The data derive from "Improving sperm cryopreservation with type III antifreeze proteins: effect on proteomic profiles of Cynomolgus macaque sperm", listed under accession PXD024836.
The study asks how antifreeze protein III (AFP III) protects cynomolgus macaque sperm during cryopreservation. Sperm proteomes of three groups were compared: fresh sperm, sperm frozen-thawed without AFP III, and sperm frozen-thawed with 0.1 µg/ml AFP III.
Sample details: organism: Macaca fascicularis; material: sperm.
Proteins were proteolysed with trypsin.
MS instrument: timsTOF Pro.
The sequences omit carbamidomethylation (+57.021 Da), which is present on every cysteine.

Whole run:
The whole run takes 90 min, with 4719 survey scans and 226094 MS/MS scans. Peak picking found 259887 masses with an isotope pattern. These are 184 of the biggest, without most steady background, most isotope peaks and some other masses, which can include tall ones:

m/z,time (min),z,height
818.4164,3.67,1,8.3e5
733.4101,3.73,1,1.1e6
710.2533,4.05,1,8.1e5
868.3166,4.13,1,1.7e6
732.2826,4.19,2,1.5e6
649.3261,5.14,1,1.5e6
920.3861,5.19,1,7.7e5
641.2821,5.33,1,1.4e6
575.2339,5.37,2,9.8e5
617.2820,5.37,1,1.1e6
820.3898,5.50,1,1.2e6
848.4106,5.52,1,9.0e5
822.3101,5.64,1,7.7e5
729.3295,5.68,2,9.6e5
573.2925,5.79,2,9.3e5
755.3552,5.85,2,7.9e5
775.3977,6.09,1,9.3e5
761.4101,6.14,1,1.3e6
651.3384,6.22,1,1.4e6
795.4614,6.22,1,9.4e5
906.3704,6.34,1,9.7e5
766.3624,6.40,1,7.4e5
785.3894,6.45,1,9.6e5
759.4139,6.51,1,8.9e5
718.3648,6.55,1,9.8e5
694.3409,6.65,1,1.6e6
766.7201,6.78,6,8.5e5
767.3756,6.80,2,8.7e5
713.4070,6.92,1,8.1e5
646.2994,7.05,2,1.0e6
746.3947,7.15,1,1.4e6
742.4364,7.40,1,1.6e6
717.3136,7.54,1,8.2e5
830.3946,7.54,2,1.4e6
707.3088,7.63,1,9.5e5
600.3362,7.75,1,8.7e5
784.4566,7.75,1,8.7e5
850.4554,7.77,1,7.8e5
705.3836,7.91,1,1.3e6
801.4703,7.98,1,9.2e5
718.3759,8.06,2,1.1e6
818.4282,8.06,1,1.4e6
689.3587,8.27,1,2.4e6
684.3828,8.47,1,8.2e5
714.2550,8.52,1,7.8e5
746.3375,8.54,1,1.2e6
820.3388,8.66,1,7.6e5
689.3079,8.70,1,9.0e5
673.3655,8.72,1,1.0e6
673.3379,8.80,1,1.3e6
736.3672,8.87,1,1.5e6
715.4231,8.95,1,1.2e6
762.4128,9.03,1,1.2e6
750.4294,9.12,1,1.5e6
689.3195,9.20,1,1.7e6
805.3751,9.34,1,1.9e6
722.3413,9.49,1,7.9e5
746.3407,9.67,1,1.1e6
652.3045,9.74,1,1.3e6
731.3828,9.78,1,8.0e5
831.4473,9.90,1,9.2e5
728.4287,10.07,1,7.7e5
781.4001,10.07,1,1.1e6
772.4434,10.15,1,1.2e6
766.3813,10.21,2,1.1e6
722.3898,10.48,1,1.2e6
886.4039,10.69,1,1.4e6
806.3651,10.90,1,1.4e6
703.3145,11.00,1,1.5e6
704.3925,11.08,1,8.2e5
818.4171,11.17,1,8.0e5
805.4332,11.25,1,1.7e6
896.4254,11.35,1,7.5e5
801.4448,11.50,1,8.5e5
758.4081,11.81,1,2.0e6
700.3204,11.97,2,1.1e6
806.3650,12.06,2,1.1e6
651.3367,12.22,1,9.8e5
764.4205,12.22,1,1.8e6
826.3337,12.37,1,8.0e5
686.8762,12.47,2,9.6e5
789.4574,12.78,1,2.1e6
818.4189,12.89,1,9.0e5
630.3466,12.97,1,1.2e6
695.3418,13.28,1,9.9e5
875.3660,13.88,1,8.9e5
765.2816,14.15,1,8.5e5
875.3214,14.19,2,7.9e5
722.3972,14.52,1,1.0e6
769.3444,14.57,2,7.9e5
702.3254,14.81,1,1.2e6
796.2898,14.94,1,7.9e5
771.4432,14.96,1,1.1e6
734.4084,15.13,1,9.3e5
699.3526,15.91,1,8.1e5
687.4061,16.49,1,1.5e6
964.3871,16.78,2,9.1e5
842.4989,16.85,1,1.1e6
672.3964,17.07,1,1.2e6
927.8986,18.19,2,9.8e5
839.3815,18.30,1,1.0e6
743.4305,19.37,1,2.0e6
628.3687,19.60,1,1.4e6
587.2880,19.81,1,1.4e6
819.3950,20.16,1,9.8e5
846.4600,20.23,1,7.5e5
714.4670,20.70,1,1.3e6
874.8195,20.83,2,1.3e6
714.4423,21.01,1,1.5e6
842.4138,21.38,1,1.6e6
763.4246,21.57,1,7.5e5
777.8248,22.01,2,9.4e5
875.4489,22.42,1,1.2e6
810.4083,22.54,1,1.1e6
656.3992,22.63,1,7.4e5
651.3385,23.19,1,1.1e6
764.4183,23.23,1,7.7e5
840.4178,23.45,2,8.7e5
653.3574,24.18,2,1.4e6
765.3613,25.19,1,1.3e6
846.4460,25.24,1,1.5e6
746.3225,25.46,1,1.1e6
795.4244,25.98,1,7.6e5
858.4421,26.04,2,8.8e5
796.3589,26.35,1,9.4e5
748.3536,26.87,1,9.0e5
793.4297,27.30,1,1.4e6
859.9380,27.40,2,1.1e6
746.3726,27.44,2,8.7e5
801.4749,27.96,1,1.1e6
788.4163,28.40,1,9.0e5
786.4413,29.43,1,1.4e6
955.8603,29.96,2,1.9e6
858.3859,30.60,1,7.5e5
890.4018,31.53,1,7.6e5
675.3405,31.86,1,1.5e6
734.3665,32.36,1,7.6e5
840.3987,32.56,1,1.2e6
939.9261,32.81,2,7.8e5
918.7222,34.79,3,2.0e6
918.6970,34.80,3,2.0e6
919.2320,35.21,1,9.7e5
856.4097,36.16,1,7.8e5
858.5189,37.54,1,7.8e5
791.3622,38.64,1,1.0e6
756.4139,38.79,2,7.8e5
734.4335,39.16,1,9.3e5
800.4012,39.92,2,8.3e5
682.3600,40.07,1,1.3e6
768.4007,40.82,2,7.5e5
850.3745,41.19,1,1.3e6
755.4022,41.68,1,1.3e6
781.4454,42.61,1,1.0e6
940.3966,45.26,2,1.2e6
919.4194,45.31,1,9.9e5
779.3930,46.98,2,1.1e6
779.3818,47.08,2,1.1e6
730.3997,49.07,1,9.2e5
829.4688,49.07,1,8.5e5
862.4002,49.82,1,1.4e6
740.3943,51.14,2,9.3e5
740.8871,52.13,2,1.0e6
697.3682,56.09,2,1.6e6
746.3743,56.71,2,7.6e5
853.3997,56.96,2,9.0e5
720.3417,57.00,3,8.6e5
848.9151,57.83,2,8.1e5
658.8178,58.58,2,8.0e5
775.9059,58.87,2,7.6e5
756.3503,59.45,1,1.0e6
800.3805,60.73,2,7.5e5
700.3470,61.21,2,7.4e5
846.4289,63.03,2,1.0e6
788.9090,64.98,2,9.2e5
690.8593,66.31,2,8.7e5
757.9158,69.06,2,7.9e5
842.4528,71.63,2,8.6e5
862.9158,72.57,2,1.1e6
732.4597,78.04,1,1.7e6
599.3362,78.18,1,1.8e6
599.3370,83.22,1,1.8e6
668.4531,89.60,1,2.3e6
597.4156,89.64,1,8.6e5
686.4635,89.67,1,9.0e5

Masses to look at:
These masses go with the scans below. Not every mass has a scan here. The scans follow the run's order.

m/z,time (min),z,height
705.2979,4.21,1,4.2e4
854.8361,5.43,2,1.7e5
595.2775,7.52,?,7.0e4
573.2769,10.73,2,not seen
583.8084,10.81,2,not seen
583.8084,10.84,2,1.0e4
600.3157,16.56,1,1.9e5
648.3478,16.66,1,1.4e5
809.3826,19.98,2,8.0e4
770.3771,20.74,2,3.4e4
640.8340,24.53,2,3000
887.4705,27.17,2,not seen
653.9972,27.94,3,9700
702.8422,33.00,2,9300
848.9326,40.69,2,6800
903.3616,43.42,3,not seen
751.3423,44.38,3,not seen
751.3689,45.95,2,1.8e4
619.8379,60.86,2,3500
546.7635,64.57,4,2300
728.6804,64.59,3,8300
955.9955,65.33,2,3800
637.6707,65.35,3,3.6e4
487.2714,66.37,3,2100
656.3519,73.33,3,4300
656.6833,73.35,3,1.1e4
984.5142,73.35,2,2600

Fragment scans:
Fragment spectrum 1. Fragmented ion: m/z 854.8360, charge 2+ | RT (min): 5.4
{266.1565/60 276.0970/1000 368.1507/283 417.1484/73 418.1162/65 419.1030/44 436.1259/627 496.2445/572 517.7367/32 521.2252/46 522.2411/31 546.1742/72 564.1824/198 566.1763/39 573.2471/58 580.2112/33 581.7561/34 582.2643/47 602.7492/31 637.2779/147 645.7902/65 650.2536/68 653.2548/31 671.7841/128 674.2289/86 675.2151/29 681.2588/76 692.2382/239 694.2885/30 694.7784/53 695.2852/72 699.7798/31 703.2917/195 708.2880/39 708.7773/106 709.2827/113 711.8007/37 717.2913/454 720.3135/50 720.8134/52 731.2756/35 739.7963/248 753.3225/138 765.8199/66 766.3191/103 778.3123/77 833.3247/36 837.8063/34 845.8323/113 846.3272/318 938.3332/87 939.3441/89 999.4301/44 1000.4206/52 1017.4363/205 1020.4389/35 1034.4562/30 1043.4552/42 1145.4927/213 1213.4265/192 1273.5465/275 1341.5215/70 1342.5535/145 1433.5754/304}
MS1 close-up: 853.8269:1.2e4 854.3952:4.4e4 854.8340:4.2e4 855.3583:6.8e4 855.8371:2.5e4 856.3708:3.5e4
Fragment ions: y(2) (276.10), y(3) (436.13), b(4) (496.24), b(11)++ (717.29), p-NH3++ (846.33), b(11) (1433.58), b(3) (368.15), b(10) (1273.55), y(11)++ (739.80), y(5) (692.24), b(9) (1145.49), b(8) (1017.44), y(4) (564.18), y(9) (1213.43), b(10)++ (637.28), b(6) (753.32), b(11)-NH3++ M+1 (709.28), p-H2O++ (845.83), b(11)-NH3++ (708.78), b(12)++ M+1 (766.32), y(7)-H2O M+1 (939.34), y(7)-H2O (938.33), internal-PCTYQQ (778.31), internal-QQC (417.15), y(4)-H2O (546.17), y(10) (1341.52), internal-PCTYQ (650.25), b(12)++ (765.82), y(3)-H2O (418.12), internal-HK (266.16), b(9)++ (573.25), internal-TYQQ (521.23), b(8)-H2O (999.43), b(11)-H2O++ (708.29), y(11)-NH3++ (731.28), internal-YQQC (580.21), y(5)-NH3 (675.22)
Likeliest peptide: TEHKPCTYQQCPC - high

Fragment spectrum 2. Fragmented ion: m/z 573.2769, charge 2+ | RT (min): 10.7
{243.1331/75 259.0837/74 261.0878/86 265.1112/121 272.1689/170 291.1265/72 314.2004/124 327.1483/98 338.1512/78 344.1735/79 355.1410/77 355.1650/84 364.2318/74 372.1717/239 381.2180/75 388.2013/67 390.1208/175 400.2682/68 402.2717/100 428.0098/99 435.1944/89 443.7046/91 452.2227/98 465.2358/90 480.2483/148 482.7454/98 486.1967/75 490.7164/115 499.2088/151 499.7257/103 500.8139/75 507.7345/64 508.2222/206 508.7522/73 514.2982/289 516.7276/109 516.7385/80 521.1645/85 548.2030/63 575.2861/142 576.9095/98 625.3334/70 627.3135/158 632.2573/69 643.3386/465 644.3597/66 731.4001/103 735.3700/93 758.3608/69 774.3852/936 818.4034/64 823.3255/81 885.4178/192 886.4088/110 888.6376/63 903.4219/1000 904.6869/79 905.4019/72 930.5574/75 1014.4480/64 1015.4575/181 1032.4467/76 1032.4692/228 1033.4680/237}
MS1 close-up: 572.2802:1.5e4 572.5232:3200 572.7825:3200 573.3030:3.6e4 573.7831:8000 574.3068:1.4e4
Fragment ions: y(7) (903.42), y(6) (774.39), y(5) (643.34), y(4) (514.30), b(3) (372.17), y(8) M+1 (1033.47), y(8) (1032.47), y(8)-NH3++ (508.22), y(7)-H2O (885.42), y(8)-NH3 (1015.46), y(2) (272.17), y(7)-NH3 (886.41), y(7)++ (452.22), y(7)-NH3++ (443.70), internal-EM (261.09), y(8)++ (516.74), a(3) (344.17), b(2) (243.13), y(5)-H2O (625.33), b(5) (632.26), y(3) (400.27), y(8)-H2O++ (507.73), y(8)-H2O (1014.45)
Likeliest peptide: LEEMENKPR - high

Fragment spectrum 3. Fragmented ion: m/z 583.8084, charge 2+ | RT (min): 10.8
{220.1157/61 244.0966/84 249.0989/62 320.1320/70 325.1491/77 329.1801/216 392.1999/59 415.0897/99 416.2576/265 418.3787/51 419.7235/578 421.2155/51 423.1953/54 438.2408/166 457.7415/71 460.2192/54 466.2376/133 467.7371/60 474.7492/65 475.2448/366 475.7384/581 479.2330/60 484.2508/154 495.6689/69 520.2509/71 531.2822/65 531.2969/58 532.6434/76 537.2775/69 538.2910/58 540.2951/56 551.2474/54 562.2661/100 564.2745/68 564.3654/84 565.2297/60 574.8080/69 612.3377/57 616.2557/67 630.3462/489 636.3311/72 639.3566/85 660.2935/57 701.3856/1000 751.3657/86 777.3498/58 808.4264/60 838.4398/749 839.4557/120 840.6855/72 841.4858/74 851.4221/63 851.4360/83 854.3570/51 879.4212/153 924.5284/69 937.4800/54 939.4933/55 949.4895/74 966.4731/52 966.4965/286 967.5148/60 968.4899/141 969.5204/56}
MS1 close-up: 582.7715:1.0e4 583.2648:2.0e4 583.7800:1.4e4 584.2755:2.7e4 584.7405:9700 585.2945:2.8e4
Fragment ions: y(6) (701.39), y(7) (838.44), y(7)++ (419.72), y(5) (630.35), y(8)-NH3++ (475.24), y(8) (966.50), y(3) (416.26), b(3) (329.18), a(4) (438.24), b(8) (879.42), b(4) (466.24), b(7) (751.37), y(8)-NH3 (949.49), b(6) (636.33), b(5)-NH3 (520.25), b(5) (537.28), p-H2O++ (574.81), y(8)-H2O++ (474.75), y(4) (531.28), a(8) (851.42), y(9)-H2O++ (531.30), y(5)-H2O (612.34), y(9)++ (540.30), internal-HAVD (423.20)
Likeliest peptide: SIQHAVDQLR - high

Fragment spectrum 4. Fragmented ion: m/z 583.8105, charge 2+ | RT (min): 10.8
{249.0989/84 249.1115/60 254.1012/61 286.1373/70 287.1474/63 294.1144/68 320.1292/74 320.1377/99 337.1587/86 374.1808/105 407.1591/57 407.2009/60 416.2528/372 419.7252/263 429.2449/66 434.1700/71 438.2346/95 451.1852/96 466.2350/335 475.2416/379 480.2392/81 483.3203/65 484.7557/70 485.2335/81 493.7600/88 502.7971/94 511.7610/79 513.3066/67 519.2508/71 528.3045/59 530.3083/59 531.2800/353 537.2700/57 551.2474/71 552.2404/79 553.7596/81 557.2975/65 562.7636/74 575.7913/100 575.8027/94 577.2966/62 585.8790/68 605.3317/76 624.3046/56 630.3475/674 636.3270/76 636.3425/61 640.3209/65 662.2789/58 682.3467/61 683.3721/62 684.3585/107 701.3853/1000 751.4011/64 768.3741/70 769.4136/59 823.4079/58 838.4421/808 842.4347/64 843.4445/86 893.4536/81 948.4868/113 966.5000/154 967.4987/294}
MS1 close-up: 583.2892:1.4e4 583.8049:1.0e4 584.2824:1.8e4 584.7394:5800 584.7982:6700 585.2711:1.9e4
Same precursor as scan 3 and at about the same time. Recurring here: that scan's b(6), y(3), y(4), y(5), y(6), y(7), y(7)++ and y(8).
Fragment ions: y(6) (701.39), y(7) (838.44), y(5) (630.35), y(8)-NH3++ (475.24), y(3) (416.25), y(4) (531.28), b(4) (466.24), y(7)++ (419.73), y(8) (966.50), y(8)-H2O (948.49), y(6)-NH3 (684.36), internal-QHA (337.16), internal-AVD (286.14), y(6)-H2O (683.37), b(6) (636.34), b(5) (537.27)
Likeliest peptide: SIQHAVDQLR - high

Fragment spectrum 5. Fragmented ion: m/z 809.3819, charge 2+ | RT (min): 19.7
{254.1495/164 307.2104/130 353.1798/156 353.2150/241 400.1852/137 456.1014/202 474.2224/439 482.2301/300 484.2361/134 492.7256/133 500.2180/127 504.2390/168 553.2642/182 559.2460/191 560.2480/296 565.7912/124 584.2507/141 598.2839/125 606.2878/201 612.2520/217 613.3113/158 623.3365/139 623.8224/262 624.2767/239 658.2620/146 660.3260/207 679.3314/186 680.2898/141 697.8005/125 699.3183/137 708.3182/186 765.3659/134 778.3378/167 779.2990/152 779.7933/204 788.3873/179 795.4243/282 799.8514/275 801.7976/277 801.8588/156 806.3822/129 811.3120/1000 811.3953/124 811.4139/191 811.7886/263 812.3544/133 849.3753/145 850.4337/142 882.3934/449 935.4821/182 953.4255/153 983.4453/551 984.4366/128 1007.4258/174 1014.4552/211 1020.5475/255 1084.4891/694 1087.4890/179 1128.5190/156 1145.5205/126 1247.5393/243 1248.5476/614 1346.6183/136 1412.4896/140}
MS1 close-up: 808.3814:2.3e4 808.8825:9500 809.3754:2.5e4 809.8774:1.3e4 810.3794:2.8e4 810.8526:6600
Fragment ions: y(10) (1084.49), y(9) (983.45), y(8) (882.39), y(4) (482.23), y(11) (1247.54), b(4)-H2O (353.22), y(11)++ (624.28), y(13)-H2O++ (708.32), y(5) (553.26), y(7)-NH3 (778.34), b(3)-H2O (254.15), y(12) (1346.62), y(14)-NH3++ (765.37)
Likeliest peptide: AISVYTTSNQAYGSR - fairly high

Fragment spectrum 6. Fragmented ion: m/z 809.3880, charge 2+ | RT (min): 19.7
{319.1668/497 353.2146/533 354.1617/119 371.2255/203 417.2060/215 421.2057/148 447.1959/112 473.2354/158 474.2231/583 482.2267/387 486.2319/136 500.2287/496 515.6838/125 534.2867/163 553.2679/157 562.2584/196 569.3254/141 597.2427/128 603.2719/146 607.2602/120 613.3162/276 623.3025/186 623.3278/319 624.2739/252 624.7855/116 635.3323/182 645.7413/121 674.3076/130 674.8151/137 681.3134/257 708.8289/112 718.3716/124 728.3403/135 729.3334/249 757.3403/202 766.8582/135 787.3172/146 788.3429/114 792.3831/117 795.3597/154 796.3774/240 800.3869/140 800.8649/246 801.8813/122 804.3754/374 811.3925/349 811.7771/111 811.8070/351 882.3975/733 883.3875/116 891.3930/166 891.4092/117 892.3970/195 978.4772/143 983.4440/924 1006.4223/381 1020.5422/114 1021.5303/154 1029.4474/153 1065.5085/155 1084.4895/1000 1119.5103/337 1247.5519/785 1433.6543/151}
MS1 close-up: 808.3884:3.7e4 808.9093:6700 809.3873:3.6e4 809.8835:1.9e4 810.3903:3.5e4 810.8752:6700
The same precursor as scan 5 and at about the same time. Shared peaks include that scan's y(4), y(5), y(8), y(9), y(10), y(11) and y(11)++.
Fragment ions: y(10) (1084.49), y(9) (983.44), y(11) (1247.55), y(8) (882.40), b(4)-H2O (353.21), y(3) (319.17), y(4) (482.23), b(11)-NH3 (1119.51), y(11)++ (624.27), b(4) (371.23), b(6) (635.33), b(5) (534.29), y(5) (553.27), b(10) (1065.51), y(7) (795.36), y(13) (1433.65), p-H2O++ (800.39), b(7)-H2O (718.37)
Likeliest peptide: AISVYTTSNQAYGSR - high

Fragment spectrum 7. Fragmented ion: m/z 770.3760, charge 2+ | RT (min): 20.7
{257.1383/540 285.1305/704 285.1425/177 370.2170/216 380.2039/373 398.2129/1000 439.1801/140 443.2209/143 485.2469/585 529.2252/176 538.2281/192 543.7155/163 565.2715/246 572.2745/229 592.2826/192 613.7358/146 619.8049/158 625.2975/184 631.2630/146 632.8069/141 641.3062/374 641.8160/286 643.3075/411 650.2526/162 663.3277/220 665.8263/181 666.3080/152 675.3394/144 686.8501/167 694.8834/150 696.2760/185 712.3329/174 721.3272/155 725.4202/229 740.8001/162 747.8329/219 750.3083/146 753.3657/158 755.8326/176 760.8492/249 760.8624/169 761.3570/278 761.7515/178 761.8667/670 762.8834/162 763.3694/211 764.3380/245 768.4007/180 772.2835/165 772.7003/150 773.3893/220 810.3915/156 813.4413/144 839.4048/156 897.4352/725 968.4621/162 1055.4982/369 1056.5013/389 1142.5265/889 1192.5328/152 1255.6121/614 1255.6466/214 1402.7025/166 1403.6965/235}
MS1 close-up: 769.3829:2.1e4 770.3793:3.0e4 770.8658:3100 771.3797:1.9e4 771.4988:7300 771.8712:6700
Fragment ions: b(3) (398.21), y(11) (1142.53), y(8) (897.44), b(2) (285.13), p-NH3++ (761.87), y(12) (1255.61), b(4) (485.25), a(2) (257.14), b(6) (643.31), y(10) M+1 (1056.50), b(3)-H2O (380.20), y(10) (1055.50), p-H2O++ (761.36), b(5) (572.27), y(6) (663.33), a(3) (370.22), b(6)-H2O (625.30), b(7)-H2O (712.33), y(9) (968.46), y(7) (810.39)
Likeliest peptide: HFISSASFVSNTSR - fairly high

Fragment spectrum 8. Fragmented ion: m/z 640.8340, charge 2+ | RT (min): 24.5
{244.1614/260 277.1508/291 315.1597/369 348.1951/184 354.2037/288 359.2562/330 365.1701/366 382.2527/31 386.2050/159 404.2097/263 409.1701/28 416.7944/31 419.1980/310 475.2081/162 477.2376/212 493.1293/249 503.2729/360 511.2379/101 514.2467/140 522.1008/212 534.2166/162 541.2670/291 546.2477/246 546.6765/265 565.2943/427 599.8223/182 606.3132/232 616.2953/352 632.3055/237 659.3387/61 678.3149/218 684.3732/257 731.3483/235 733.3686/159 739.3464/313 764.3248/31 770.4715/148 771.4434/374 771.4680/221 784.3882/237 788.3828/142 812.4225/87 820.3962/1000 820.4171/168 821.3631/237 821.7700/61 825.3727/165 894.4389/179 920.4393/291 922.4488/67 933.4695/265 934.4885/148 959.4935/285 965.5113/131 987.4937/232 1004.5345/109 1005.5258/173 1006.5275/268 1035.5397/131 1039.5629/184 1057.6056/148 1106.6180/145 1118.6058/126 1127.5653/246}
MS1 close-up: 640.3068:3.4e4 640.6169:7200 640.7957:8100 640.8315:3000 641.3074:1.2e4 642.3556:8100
Fragment ions: y(7) (820.40), y(4) (503.27), b(2) (277.15), y(8) (933.47), y(3) (404.21), y(9)-NH3 (987.49), b(3) (348.20), b(9) (1005.53), y(3)-H2O (386.21), y(6) (733.37), y(9) (1004.53), b(6)-H2O (659.34)
Likeliest peptide: YLAISETVQEK - high

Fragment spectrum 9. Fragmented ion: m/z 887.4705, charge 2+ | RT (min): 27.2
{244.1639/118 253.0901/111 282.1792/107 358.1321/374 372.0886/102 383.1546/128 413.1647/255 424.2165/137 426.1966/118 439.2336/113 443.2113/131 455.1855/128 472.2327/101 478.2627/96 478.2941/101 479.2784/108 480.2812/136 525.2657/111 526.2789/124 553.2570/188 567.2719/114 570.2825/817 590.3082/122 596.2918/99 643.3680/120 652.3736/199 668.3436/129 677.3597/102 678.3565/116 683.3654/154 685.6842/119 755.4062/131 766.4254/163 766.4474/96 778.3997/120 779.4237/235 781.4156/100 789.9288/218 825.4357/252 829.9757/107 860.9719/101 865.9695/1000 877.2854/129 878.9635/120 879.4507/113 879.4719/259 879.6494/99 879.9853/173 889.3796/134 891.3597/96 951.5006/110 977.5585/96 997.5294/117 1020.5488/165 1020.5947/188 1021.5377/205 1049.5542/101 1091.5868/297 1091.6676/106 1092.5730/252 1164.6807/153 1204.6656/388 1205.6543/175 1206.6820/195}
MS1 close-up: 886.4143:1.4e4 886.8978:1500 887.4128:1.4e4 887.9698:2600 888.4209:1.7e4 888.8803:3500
Fragment ions: b(6) (570.28), y(11) (1204.67), b(4) (358.13), y(10) (1091.59), b(9) (825.44), y(12)++ (652.37), b(6)-NH3 (553.26), y(9) (1020.55), b(7) (683.37), y(12)-H2O++ (643.37), p-NH3++ (878.96), y(2) (244.16), y(6) (677.36)
Likeliest peptide: DGANIVIAAK(carb)TAQPHPK - fairly high

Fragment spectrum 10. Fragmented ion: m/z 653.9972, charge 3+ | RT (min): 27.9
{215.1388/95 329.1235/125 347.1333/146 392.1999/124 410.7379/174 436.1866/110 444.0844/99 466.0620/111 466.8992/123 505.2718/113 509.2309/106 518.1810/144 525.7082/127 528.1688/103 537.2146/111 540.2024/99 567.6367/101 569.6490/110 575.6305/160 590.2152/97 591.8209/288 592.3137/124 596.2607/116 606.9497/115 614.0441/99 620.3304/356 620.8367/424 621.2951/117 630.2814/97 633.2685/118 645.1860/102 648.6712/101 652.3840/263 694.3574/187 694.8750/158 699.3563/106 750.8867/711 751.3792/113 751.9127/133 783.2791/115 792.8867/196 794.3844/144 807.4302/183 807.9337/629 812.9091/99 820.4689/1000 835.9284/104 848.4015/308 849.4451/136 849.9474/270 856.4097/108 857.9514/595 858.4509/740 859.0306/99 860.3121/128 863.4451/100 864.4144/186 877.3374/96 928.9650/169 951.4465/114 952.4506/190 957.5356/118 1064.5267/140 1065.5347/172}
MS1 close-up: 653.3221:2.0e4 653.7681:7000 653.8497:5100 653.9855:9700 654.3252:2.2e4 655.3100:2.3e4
Fragment ions: y(8) (820.47), y(16)++ M+1 (858.45), y(14)++ (750.89), y(16)++ (857.95), y(12)++ M+1 (620.84), y(12)++ (620.33), y(11)++ (591.82), y(16)-NH3++ M+1 (849.95), y(6) (652.38), y(15)++ (807.43), y(8)++ (410.74), b(3) (347.13), y(16)-NH3++ (849.45), b(3)-H2O (329.12), y(9) (957.54)
Likeliest peptide: NMTLNFGPQHPAAHGVLR - fairly high

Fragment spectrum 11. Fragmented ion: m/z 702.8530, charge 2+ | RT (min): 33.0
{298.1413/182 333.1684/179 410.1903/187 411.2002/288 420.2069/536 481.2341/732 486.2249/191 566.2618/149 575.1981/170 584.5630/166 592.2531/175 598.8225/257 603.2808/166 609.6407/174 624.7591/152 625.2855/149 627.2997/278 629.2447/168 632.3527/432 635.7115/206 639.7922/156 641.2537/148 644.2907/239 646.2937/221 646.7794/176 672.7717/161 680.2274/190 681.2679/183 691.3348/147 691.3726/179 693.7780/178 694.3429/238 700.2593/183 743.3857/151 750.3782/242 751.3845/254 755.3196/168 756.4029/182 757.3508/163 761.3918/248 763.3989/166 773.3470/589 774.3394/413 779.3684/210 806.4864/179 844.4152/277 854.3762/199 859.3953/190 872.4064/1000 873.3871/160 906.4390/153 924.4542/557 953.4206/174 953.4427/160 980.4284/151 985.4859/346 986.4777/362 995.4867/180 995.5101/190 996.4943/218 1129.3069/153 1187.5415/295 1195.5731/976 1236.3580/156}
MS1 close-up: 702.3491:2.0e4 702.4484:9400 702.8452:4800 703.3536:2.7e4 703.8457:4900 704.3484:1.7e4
Fragment ions: b(8) (872.41), b(5) (481.23), y(8) (924.45), y(4) (420.21), y(6) (632.35), b(9) (985.49), b(11) (1187.54), y(7) (761.39), b(6) (644.29), y(9) M+1 (996.49), y(9) (995.49), y(3) (333.17), b(7)-H2O (755.32), y(8)-H2O (906.44), y(7)-H2O (743.39)
Likeliest peptide: (pyro)-QVAQAYEVLSDAK - fairly high

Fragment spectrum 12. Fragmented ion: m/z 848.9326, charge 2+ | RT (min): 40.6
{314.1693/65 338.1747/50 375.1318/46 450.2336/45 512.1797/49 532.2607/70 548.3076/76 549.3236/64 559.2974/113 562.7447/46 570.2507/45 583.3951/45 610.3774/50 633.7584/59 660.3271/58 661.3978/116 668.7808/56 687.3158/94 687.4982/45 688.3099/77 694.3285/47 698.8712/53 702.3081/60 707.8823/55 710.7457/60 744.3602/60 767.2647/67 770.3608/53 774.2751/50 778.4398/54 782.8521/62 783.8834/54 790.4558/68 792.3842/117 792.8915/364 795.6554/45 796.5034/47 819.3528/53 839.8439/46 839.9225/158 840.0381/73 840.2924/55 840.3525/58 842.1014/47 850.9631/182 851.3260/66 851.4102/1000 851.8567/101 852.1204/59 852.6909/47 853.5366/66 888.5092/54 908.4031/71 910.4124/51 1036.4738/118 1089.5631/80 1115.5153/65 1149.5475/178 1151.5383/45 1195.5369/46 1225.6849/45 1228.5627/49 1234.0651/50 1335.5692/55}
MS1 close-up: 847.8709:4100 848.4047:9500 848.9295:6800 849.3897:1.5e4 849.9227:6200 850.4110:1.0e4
Fragment ions: y(11) (1149.55), p-H2O++ (839.92), y(10) (1036.47), y(15)++ (792.38), b(6) (661.40), b(11)++ (559.30), y(13)++ (687.32), b(5) (548.31), y(9) (908.40), y(15)-NH3++ (783.88), b(8) (888.51), y(7) (694.33)
Likeliest peptide: IPLSHLQVDGGMTSNK - medium

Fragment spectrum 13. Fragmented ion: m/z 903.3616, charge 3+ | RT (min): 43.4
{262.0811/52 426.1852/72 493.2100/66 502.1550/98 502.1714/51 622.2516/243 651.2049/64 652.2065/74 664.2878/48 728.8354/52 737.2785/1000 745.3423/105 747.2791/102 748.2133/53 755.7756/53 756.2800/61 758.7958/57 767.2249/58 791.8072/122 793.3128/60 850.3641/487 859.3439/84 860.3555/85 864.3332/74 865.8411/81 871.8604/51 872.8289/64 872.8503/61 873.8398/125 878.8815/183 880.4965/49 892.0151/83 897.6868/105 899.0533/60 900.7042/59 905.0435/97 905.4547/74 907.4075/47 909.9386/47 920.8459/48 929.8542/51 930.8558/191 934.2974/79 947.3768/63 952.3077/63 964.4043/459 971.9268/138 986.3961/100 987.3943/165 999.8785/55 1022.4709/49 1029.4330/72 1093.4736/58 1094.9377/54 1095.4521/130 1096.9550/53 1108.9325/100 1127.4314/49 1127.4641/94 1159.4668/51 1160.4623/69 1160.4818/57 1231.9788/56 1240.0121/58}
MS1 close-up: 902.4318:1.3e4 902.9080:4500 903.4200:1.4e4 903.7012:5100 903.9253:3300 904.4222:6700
Fragment ions: y(6) (737.28), y(7) (850.36), y(8) (964.40), y(5) (622.25), y(15)++ (878.88), y(16)++ (971.93), p-NH3+++ (897.69), b(12)-NH3++ (747.28), b(16)++ (986.40), b(4)-H2O (502.16), y(9) (1127.46), b(7)-H2O (934.30), b(14)-NH3++ (864.33), y(17)++ (1029.43), y(4) (493.21), b(5) (651.20), b(14)++ (872.83), y(8)-NH3 (947.38), b(7) (952.31), b(12)++ M+1 (756.28), y(18)++ (1094.94), b(6)-H2O (748.21), b(12)++ (755.78), internal-TC (262.08), b(15)++ (929.85), y(19)++ (1159.47), b(15)-H2O++ (920.85)
Likeliest peptide: ETCEMDWSDKVEAYNIDETCGR - high

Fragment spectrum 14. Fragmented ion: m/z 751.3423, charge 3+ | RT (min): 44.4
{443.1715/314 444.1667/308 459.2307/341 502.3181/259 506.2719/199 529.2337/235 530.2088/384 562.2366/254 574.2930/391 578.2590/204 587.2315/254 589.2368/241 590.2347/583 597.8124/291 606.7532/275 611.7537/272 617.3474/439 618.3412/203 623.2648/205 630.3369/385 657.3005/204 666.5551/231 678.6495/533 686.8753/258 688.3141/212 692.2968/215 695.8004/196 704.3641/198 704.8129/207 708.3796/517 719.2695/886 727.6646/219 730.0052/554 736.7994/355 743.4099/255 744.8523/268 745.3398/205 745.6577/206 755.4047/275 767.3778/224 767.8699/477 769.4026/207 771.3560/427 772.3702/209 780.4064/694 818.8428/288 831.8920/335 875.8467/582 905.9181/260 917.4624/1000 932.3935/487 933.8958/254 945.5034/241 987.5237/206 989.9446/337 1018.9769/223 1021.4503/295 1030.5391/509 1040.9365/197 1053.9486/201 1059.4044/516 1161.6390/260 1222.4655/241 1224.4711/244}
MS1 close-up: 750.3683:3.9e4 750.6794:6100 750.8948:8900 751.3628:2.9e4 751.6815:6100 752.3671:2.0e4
Fragment ions: y(7) (917.46), b(6) (719.27), y(6) (780.41), b(5) (590.23), b(14)++ (875.85), p-CH4SO+++ (730.01), y(16)+++ (678.65), b(9) (1059.40), y(8) (1030.54), b(15)++ (932.39), y(5) (617.35), b(9)++ (530.21), b(12)++ (736.80), y(7)++ (459.23), y(13)++ (831.89), b(4) (443.17), b(10)++ (611.75), y(4) (502.32), a(5) (562.24), b(10) (1222.47), internal-IHYD (529.23), y(12)++ (767.38), y(17)+++ (727.66), p-NH3+++ (745.66), p-H2O+++ (745.34)
Likeliest peptide: AM(ox)SHFEPNEYIHYDLLEK - fairly high

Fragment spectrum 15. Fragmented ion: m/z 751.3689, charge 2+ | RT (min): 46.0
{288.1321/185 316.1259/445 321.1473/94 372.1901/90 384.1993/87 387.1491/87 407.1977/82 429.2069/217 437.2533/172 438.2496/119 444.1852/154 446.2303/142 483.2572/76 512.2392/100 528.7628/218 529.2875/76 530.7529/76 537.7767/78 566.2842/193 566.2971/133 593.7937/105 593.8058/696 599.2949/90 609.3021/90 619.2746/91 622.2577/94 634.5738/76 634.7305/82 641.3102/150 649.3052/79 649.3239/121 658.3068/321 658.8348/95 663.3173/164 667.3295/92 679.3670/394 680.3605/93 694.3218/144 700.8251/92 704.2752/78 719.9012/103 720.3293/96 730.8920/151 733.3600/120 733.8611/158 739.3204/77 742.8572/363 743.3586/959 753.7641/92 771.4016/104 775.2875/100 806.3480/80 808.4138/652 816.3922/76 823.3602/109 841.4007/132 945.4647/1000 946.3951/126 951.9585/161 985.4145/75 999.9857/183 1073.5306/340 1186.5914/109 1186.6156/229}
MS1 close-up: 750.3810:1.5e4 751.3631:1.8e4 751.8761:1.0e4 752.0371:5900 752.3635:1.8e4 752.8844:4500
Fragment ions: y(7) (945.46), y(9)++ (593.81), y(6) (808.41), b(2) (316.13), y(5) (679.37), p-NH3++ (742.86), y(8) (1073.53), y(9) (1186.62), y(8)-NH3++ (528.76), b(3) (429.21), a(2) (288.13), y(3) (437.25), b(5) (694.32), y(4) (566.30), y(10)-H2O++ (649.32), b(6) (823.36), y(2)-NH3 (321.15), b(6)-NH3 (806.35)
Likeliest peptide: WELQHEIEVYR - high

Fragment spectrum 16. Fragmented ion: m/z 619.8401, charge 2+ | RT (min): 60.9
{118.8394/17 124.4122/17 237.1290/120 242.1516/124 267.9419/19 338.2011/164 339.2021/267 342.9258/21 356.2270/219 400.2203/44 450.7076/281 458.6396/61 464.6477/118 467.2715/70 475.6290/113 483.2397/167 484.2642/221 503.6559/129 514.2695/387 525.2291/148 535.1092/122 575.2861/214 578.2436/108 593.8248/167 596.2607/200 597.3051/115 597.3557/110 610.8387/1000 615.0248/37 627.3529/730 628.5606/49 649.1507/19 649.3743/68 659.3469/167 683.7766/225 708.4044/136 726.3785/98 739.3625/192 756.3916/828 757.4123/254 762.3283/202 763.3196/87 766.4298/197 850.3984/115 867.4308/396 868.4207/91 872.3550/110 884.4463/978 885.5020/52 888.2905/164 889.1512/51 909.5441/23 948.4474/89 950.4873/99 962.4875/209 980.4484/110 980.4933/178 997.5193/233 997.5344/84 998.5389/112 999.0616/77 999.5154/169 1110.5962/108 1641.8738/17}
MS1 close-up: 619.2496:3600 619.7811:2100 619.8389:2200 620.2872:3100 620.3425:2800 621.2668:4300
Fragment ions: p-H2O++ (610.84), y(7) (884.45), y(6) (756.39), y(5) (627.35), y(7)-NH3 (867.43), y(4) (514.27), y(6)-NH3 (739.36), b(3)-NH3 (338.20), b(2) (242.15), b(8)-NH3 (950.49), y(8) (997.53)
Likeliest peptide: QLLQELNQPR - high

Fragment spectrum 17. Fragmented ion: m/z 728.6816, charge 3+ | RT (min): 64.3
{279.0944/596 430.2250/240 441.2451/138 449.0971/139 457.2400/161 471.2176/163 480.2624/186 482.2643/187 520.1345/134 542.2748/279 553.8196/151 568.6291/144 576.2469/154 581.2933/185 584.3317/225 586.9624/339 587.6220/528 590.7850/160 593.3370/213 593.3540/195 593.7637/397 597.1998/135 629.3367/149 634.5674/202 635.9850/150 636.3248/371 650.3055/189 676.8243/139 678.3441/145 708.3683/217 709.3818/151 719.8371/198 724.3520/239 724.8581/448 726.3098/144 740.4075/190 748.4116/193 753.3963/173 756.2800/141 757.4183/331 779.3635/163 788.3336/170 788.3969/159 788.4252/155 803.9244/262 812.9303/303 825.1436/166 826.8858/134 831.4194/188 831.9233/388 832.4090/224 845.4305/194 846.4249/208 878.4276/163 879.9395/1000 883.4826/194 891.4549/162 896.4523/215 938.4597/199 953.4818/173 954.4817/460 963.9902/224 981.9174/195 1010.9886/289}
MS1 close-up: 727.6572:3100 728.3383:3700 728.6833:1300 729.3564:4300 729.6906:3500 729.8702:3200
Fragment ions: y(15)++ (879.94), b(2) (279.09), y(15)+++ (586.96), y(17)++ (1010.99), y(12)++ (724.35), y(6) (708.37), y(5) (593.35), y(7) (845.43), y(14)++ (831.42), y(4) (480.26), y(16)++ (953.48), y(16)+++ (635.99)
Likeliest peptide: YDFPTLVSTWEHDLPAHR - high

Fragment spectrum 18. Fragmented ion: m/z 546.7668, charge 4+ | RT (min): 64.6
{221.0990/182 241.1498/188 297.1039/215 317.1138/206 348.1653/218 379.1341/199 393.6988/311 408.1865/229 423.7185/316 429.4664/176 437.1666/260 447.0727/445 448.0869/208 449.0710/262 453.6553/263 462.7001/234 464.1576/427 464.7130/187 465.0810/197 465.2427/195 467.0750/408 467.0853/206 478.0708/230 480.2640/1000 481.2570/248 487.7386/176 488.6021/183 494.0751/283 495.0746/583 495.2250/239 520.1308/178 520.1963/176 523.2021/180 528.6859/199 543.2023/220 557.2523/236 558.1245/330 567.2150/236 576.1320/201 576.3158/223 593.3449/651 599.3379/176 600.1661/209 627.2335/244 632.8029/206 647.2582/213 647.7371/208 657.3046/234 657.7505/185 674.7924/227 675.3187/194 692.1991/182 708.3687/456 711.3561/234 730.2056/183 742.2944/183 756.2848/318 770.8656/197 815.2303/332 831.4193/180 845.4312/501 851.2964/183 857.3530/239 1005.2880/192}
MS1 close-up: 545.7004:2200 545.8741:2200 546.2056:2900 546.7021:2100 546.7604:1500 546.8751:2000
The same neutral mass as scan 17, in a different charge state and at about the same time. The peaks in common include scan 17's y(4), y(5), y(6), y(7) and y(14)++.
Fragment ions: y(4) (480.26), y(5) (593.34), y(7) (845.43), y(6) (708.37), y(5)-NH3 (576.32), y(14)++ (831.42), y(8)++ (487.74)
Likeliest peptide: YDFPTLVSTWEHDLPAHR - fairly high

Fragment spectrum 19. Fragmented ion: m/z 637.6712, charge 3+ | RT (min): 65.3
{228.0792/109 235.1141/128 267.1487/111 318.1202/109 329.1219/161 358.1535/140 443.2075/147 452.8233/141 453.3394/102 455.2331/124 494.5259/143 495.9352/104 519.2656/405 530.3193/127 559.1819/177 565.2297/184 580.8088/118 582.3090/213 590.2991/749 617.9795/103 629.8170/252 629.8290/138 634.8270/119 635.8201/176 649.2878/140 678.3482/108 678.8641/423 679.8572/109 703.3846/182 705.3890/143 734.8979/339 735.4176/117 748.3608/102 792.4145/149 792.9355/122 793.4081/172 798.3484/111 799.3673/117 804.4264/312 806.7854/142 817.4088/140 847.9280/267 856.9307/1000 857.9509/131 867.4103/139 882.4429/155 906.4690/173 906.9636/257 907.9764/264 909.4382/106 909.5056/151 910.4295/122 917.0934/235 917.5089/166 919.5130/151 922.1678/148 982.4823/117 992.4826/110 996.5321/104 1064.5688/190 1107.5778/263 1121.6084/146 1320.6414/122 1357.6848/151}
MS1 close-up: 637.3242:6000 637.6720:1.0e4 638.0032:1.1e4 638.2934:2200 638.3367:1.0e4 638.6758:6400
Fragment ions: y(15)++ (856.93), y(5) (590.30), y(4) (519.27), y(13)++ (734.90), y(7) (804.43), y(15)-H2O++ (847.93), b(10) (1107.58), y(16)++ M+1 (906.96), y(9) (1064.57), y(6) (703.38), y(16)++ (906.47), y(8) (917.51), y(14)++ (792.41), b(4) (443.21), y(10) (1121.61), internal-EDL (358.15), y(11)++ (629.83), internal-HGFL (455.23), y(2)-NH3 (318.12), y(12)++ (678.35)
Likeliest peptide: VVEDLPHGFLTLAALCR - high

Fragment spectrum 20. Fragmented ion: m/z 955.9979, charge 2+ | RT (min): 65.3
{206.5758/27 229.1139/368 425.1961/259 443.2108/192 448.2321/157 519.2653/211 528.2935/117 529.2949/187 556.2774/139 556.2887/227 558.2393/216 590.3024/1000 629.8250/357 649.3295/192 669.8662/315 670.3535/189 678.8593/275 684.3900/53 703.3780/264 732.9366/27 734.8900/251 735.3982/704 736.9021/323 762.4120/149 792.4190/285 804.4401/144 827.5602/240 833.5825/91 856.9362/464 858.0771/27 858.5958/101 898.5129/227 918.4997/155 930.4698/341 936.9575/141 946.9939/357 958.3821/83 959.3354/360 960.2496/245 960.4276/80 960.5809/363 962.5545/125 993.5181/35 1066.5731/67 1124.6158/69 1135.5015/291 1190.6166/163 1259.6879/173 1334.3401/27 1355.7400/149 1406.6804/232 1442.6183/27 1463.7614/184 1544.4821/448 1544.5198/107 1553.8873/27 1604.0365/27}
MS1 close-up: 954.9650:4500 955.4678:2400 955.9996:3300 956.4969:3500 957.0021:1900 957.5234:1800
Same neutral mass as scan 19, at another charge and at about the same time. The peaks in common include scan 19's y(4), y(5), y(6), y(7), y(11)++, y(13)++, y(14)++ and y(15)++.
Fragment ions: y(5) (590.30), y(15)++ (856.94), y(11)++ (629.83), p-H2O++ (946.99), y(12)-NH3++ (669.87), y(14)++ (792.42), y(6) (703.38), b(4)-H2O (425.20), y(13)++ (734.89), b(5) (556.29), y(4) (519.27), b(4) (443.21), b(14) (1463.76), b(11)-H2O (1190.62), y(3) (448.23), y(12) (1355.74), y(7) (804.44)
Likeliest peptide: VVEDLPHGFLTLAALCR - high

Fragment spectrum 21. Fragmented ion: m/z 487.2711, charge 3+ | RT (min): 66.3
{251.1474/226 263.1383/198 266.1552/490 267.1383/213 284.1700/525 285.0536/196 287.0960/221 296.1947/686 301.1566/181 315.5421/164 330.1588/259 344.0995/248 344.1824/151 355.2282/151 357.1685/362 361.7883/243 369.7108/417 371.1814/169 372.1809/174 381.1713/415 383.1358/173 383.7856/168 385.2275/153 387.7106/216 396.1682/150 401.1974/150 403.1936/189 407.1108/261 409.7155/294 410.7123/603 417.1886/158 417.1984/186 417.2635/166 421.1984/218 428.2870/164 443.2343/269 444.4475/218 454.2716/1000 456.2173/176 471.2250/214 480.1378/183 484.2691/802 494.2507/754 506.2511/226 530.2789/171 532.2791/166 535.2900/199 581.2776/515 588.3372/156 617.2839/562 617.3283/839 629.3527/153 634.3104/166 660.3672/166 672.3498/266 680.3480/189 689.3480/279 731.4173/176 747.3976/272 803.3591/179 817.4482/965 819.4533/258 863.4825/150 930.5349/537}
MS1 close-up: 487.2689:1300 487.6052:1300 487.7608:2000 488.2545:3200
Fragment ions: y(4) (454.27), y(7) (817.45), y(5) (617.33), y(8) (930.53), y(2) (284.17), b(3) (330.16), y(2)-NH3 (267.14), b(4) (417.20), b(5) (530.28)
Likeliest peptide: SELSLLSLYGIHK - high

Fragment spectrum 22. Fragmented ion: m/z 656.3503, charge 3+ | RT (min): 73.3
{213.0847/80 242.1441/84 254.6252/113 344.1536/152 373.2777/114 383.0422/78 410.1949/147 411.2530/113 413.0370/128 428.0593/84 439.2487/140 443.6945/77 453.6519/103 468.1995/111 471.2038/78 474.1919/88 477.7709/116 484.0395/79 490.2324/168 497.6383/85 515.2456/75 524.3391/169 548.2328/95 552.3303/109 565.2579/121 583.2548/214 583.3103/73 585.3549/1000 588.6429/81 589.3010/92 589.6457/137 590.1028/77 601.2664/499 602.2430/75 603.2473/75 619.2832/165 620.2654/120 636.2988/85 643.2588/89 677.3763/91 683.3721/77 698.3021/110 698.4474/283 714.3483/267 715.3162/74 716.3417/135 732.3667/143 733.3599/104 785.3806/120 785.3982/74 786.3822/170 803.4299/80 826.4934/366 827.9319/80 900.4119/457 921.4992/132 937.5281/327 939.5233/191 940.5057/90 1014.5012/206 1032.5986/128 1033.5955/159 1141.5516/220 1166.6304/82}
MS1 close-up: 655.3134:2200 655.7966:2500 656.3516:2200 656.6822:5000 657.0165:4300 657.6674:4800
Fragment ions: no ion series assigned
Likeliest peptide: unknown

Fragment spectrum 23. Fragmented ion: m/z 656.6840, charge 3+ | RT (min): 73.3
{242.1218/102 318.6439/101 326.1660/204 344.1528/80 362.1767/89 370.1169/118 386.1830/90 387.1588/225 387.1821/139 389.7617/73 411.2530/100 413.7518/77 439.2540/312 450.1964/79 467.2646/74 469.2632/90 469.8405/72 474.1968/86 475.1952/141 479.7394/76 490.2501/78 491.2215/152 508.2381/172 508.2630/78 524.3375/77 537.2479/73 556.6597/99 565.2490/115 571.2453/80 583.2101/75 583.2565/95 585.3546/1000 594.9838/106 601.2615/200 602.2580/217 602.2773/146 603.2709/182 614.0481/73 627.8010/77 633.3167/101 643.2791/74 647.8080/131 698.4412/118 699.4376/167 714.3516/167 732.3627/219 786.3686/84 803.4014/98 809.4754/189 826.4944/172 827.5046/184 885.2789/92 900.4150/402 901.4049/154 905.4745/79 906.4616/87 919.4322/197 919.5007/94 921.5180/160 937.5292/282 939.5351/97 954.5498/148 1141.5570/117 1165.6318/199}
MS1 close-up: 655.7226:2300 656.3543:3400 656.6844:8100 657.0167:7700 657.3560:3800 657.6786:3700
Fragment ions: y(5) (585.35), internal-LPDI (439.25), y(8)-NH3 (937.53), b(3) (387.16), b(5) (602.26), internal-LPD (326.17), y(10)-NH3 (1165.63), y(7)-NH3 (809.48), y(7) M+1 (827.50), y(7) (826.49), b(8) (901.40), internal-FQSQ (491.22), y(8) (954.55), y(6) (698.44), y(8)-NH3++ (469.26), b(4) (474.20), b(7) (786.37), internal-QSQ (344.15), y(7)++ (413.75)
Likeliest peptide: (pyro)-QFQSQLADLQQLPDILK - high

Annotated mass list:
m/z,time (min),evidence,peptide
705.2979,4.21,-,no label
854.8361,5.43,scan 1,TEHKPCTYQQCPC
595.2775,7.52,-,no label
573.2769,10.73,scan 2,LEEMENKPR
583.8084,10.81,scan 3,SIQHAVDQLR
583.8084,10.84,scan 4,SIQHAVDQLR
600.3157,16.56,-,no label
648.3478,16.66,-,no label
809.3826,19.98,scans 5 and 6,AISVYTTSNQAYGSR
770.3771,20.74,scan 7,HFISSASFVSNTSR
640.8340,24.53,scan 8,YLAISETVQEK
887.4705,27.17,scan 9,DGANIVIAAK(carb)TAQPHPK
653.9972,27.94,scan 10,NMTLNFGPQHPAAHGVLR
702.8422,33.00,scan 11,(pyro)-QVAQAYEVLSDAK
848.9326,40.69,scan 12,IPLSHLQVDGGMTSNK (uncertain)
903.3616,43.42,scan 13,ETCEMDWSDKVEAYNIDETCGR
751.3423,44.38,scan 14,AM(ox)SHFEPNEYIHYDLLEK
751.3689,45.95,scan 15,WELQHEIEVYR
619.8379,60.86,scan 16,QLLQELNQPR
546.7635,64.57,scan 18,YDFPTLVSTWEHDLPAHR
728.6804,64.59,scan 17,YDFPTLVSTWEHDLPAHR
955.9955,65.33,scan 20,VVEDLPHGFLTLAALCR
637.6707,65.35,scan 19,VVEDLPHGFLTLAALCR
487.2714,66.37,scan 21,SELSLLSLYGIHK
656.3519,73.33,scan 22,no label
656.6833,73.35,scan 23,(pyro)-QFQSQLADLQQLPDILK
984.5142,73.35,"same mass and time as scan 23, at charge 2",(pyro)-QFQSQLADLQQLPDILK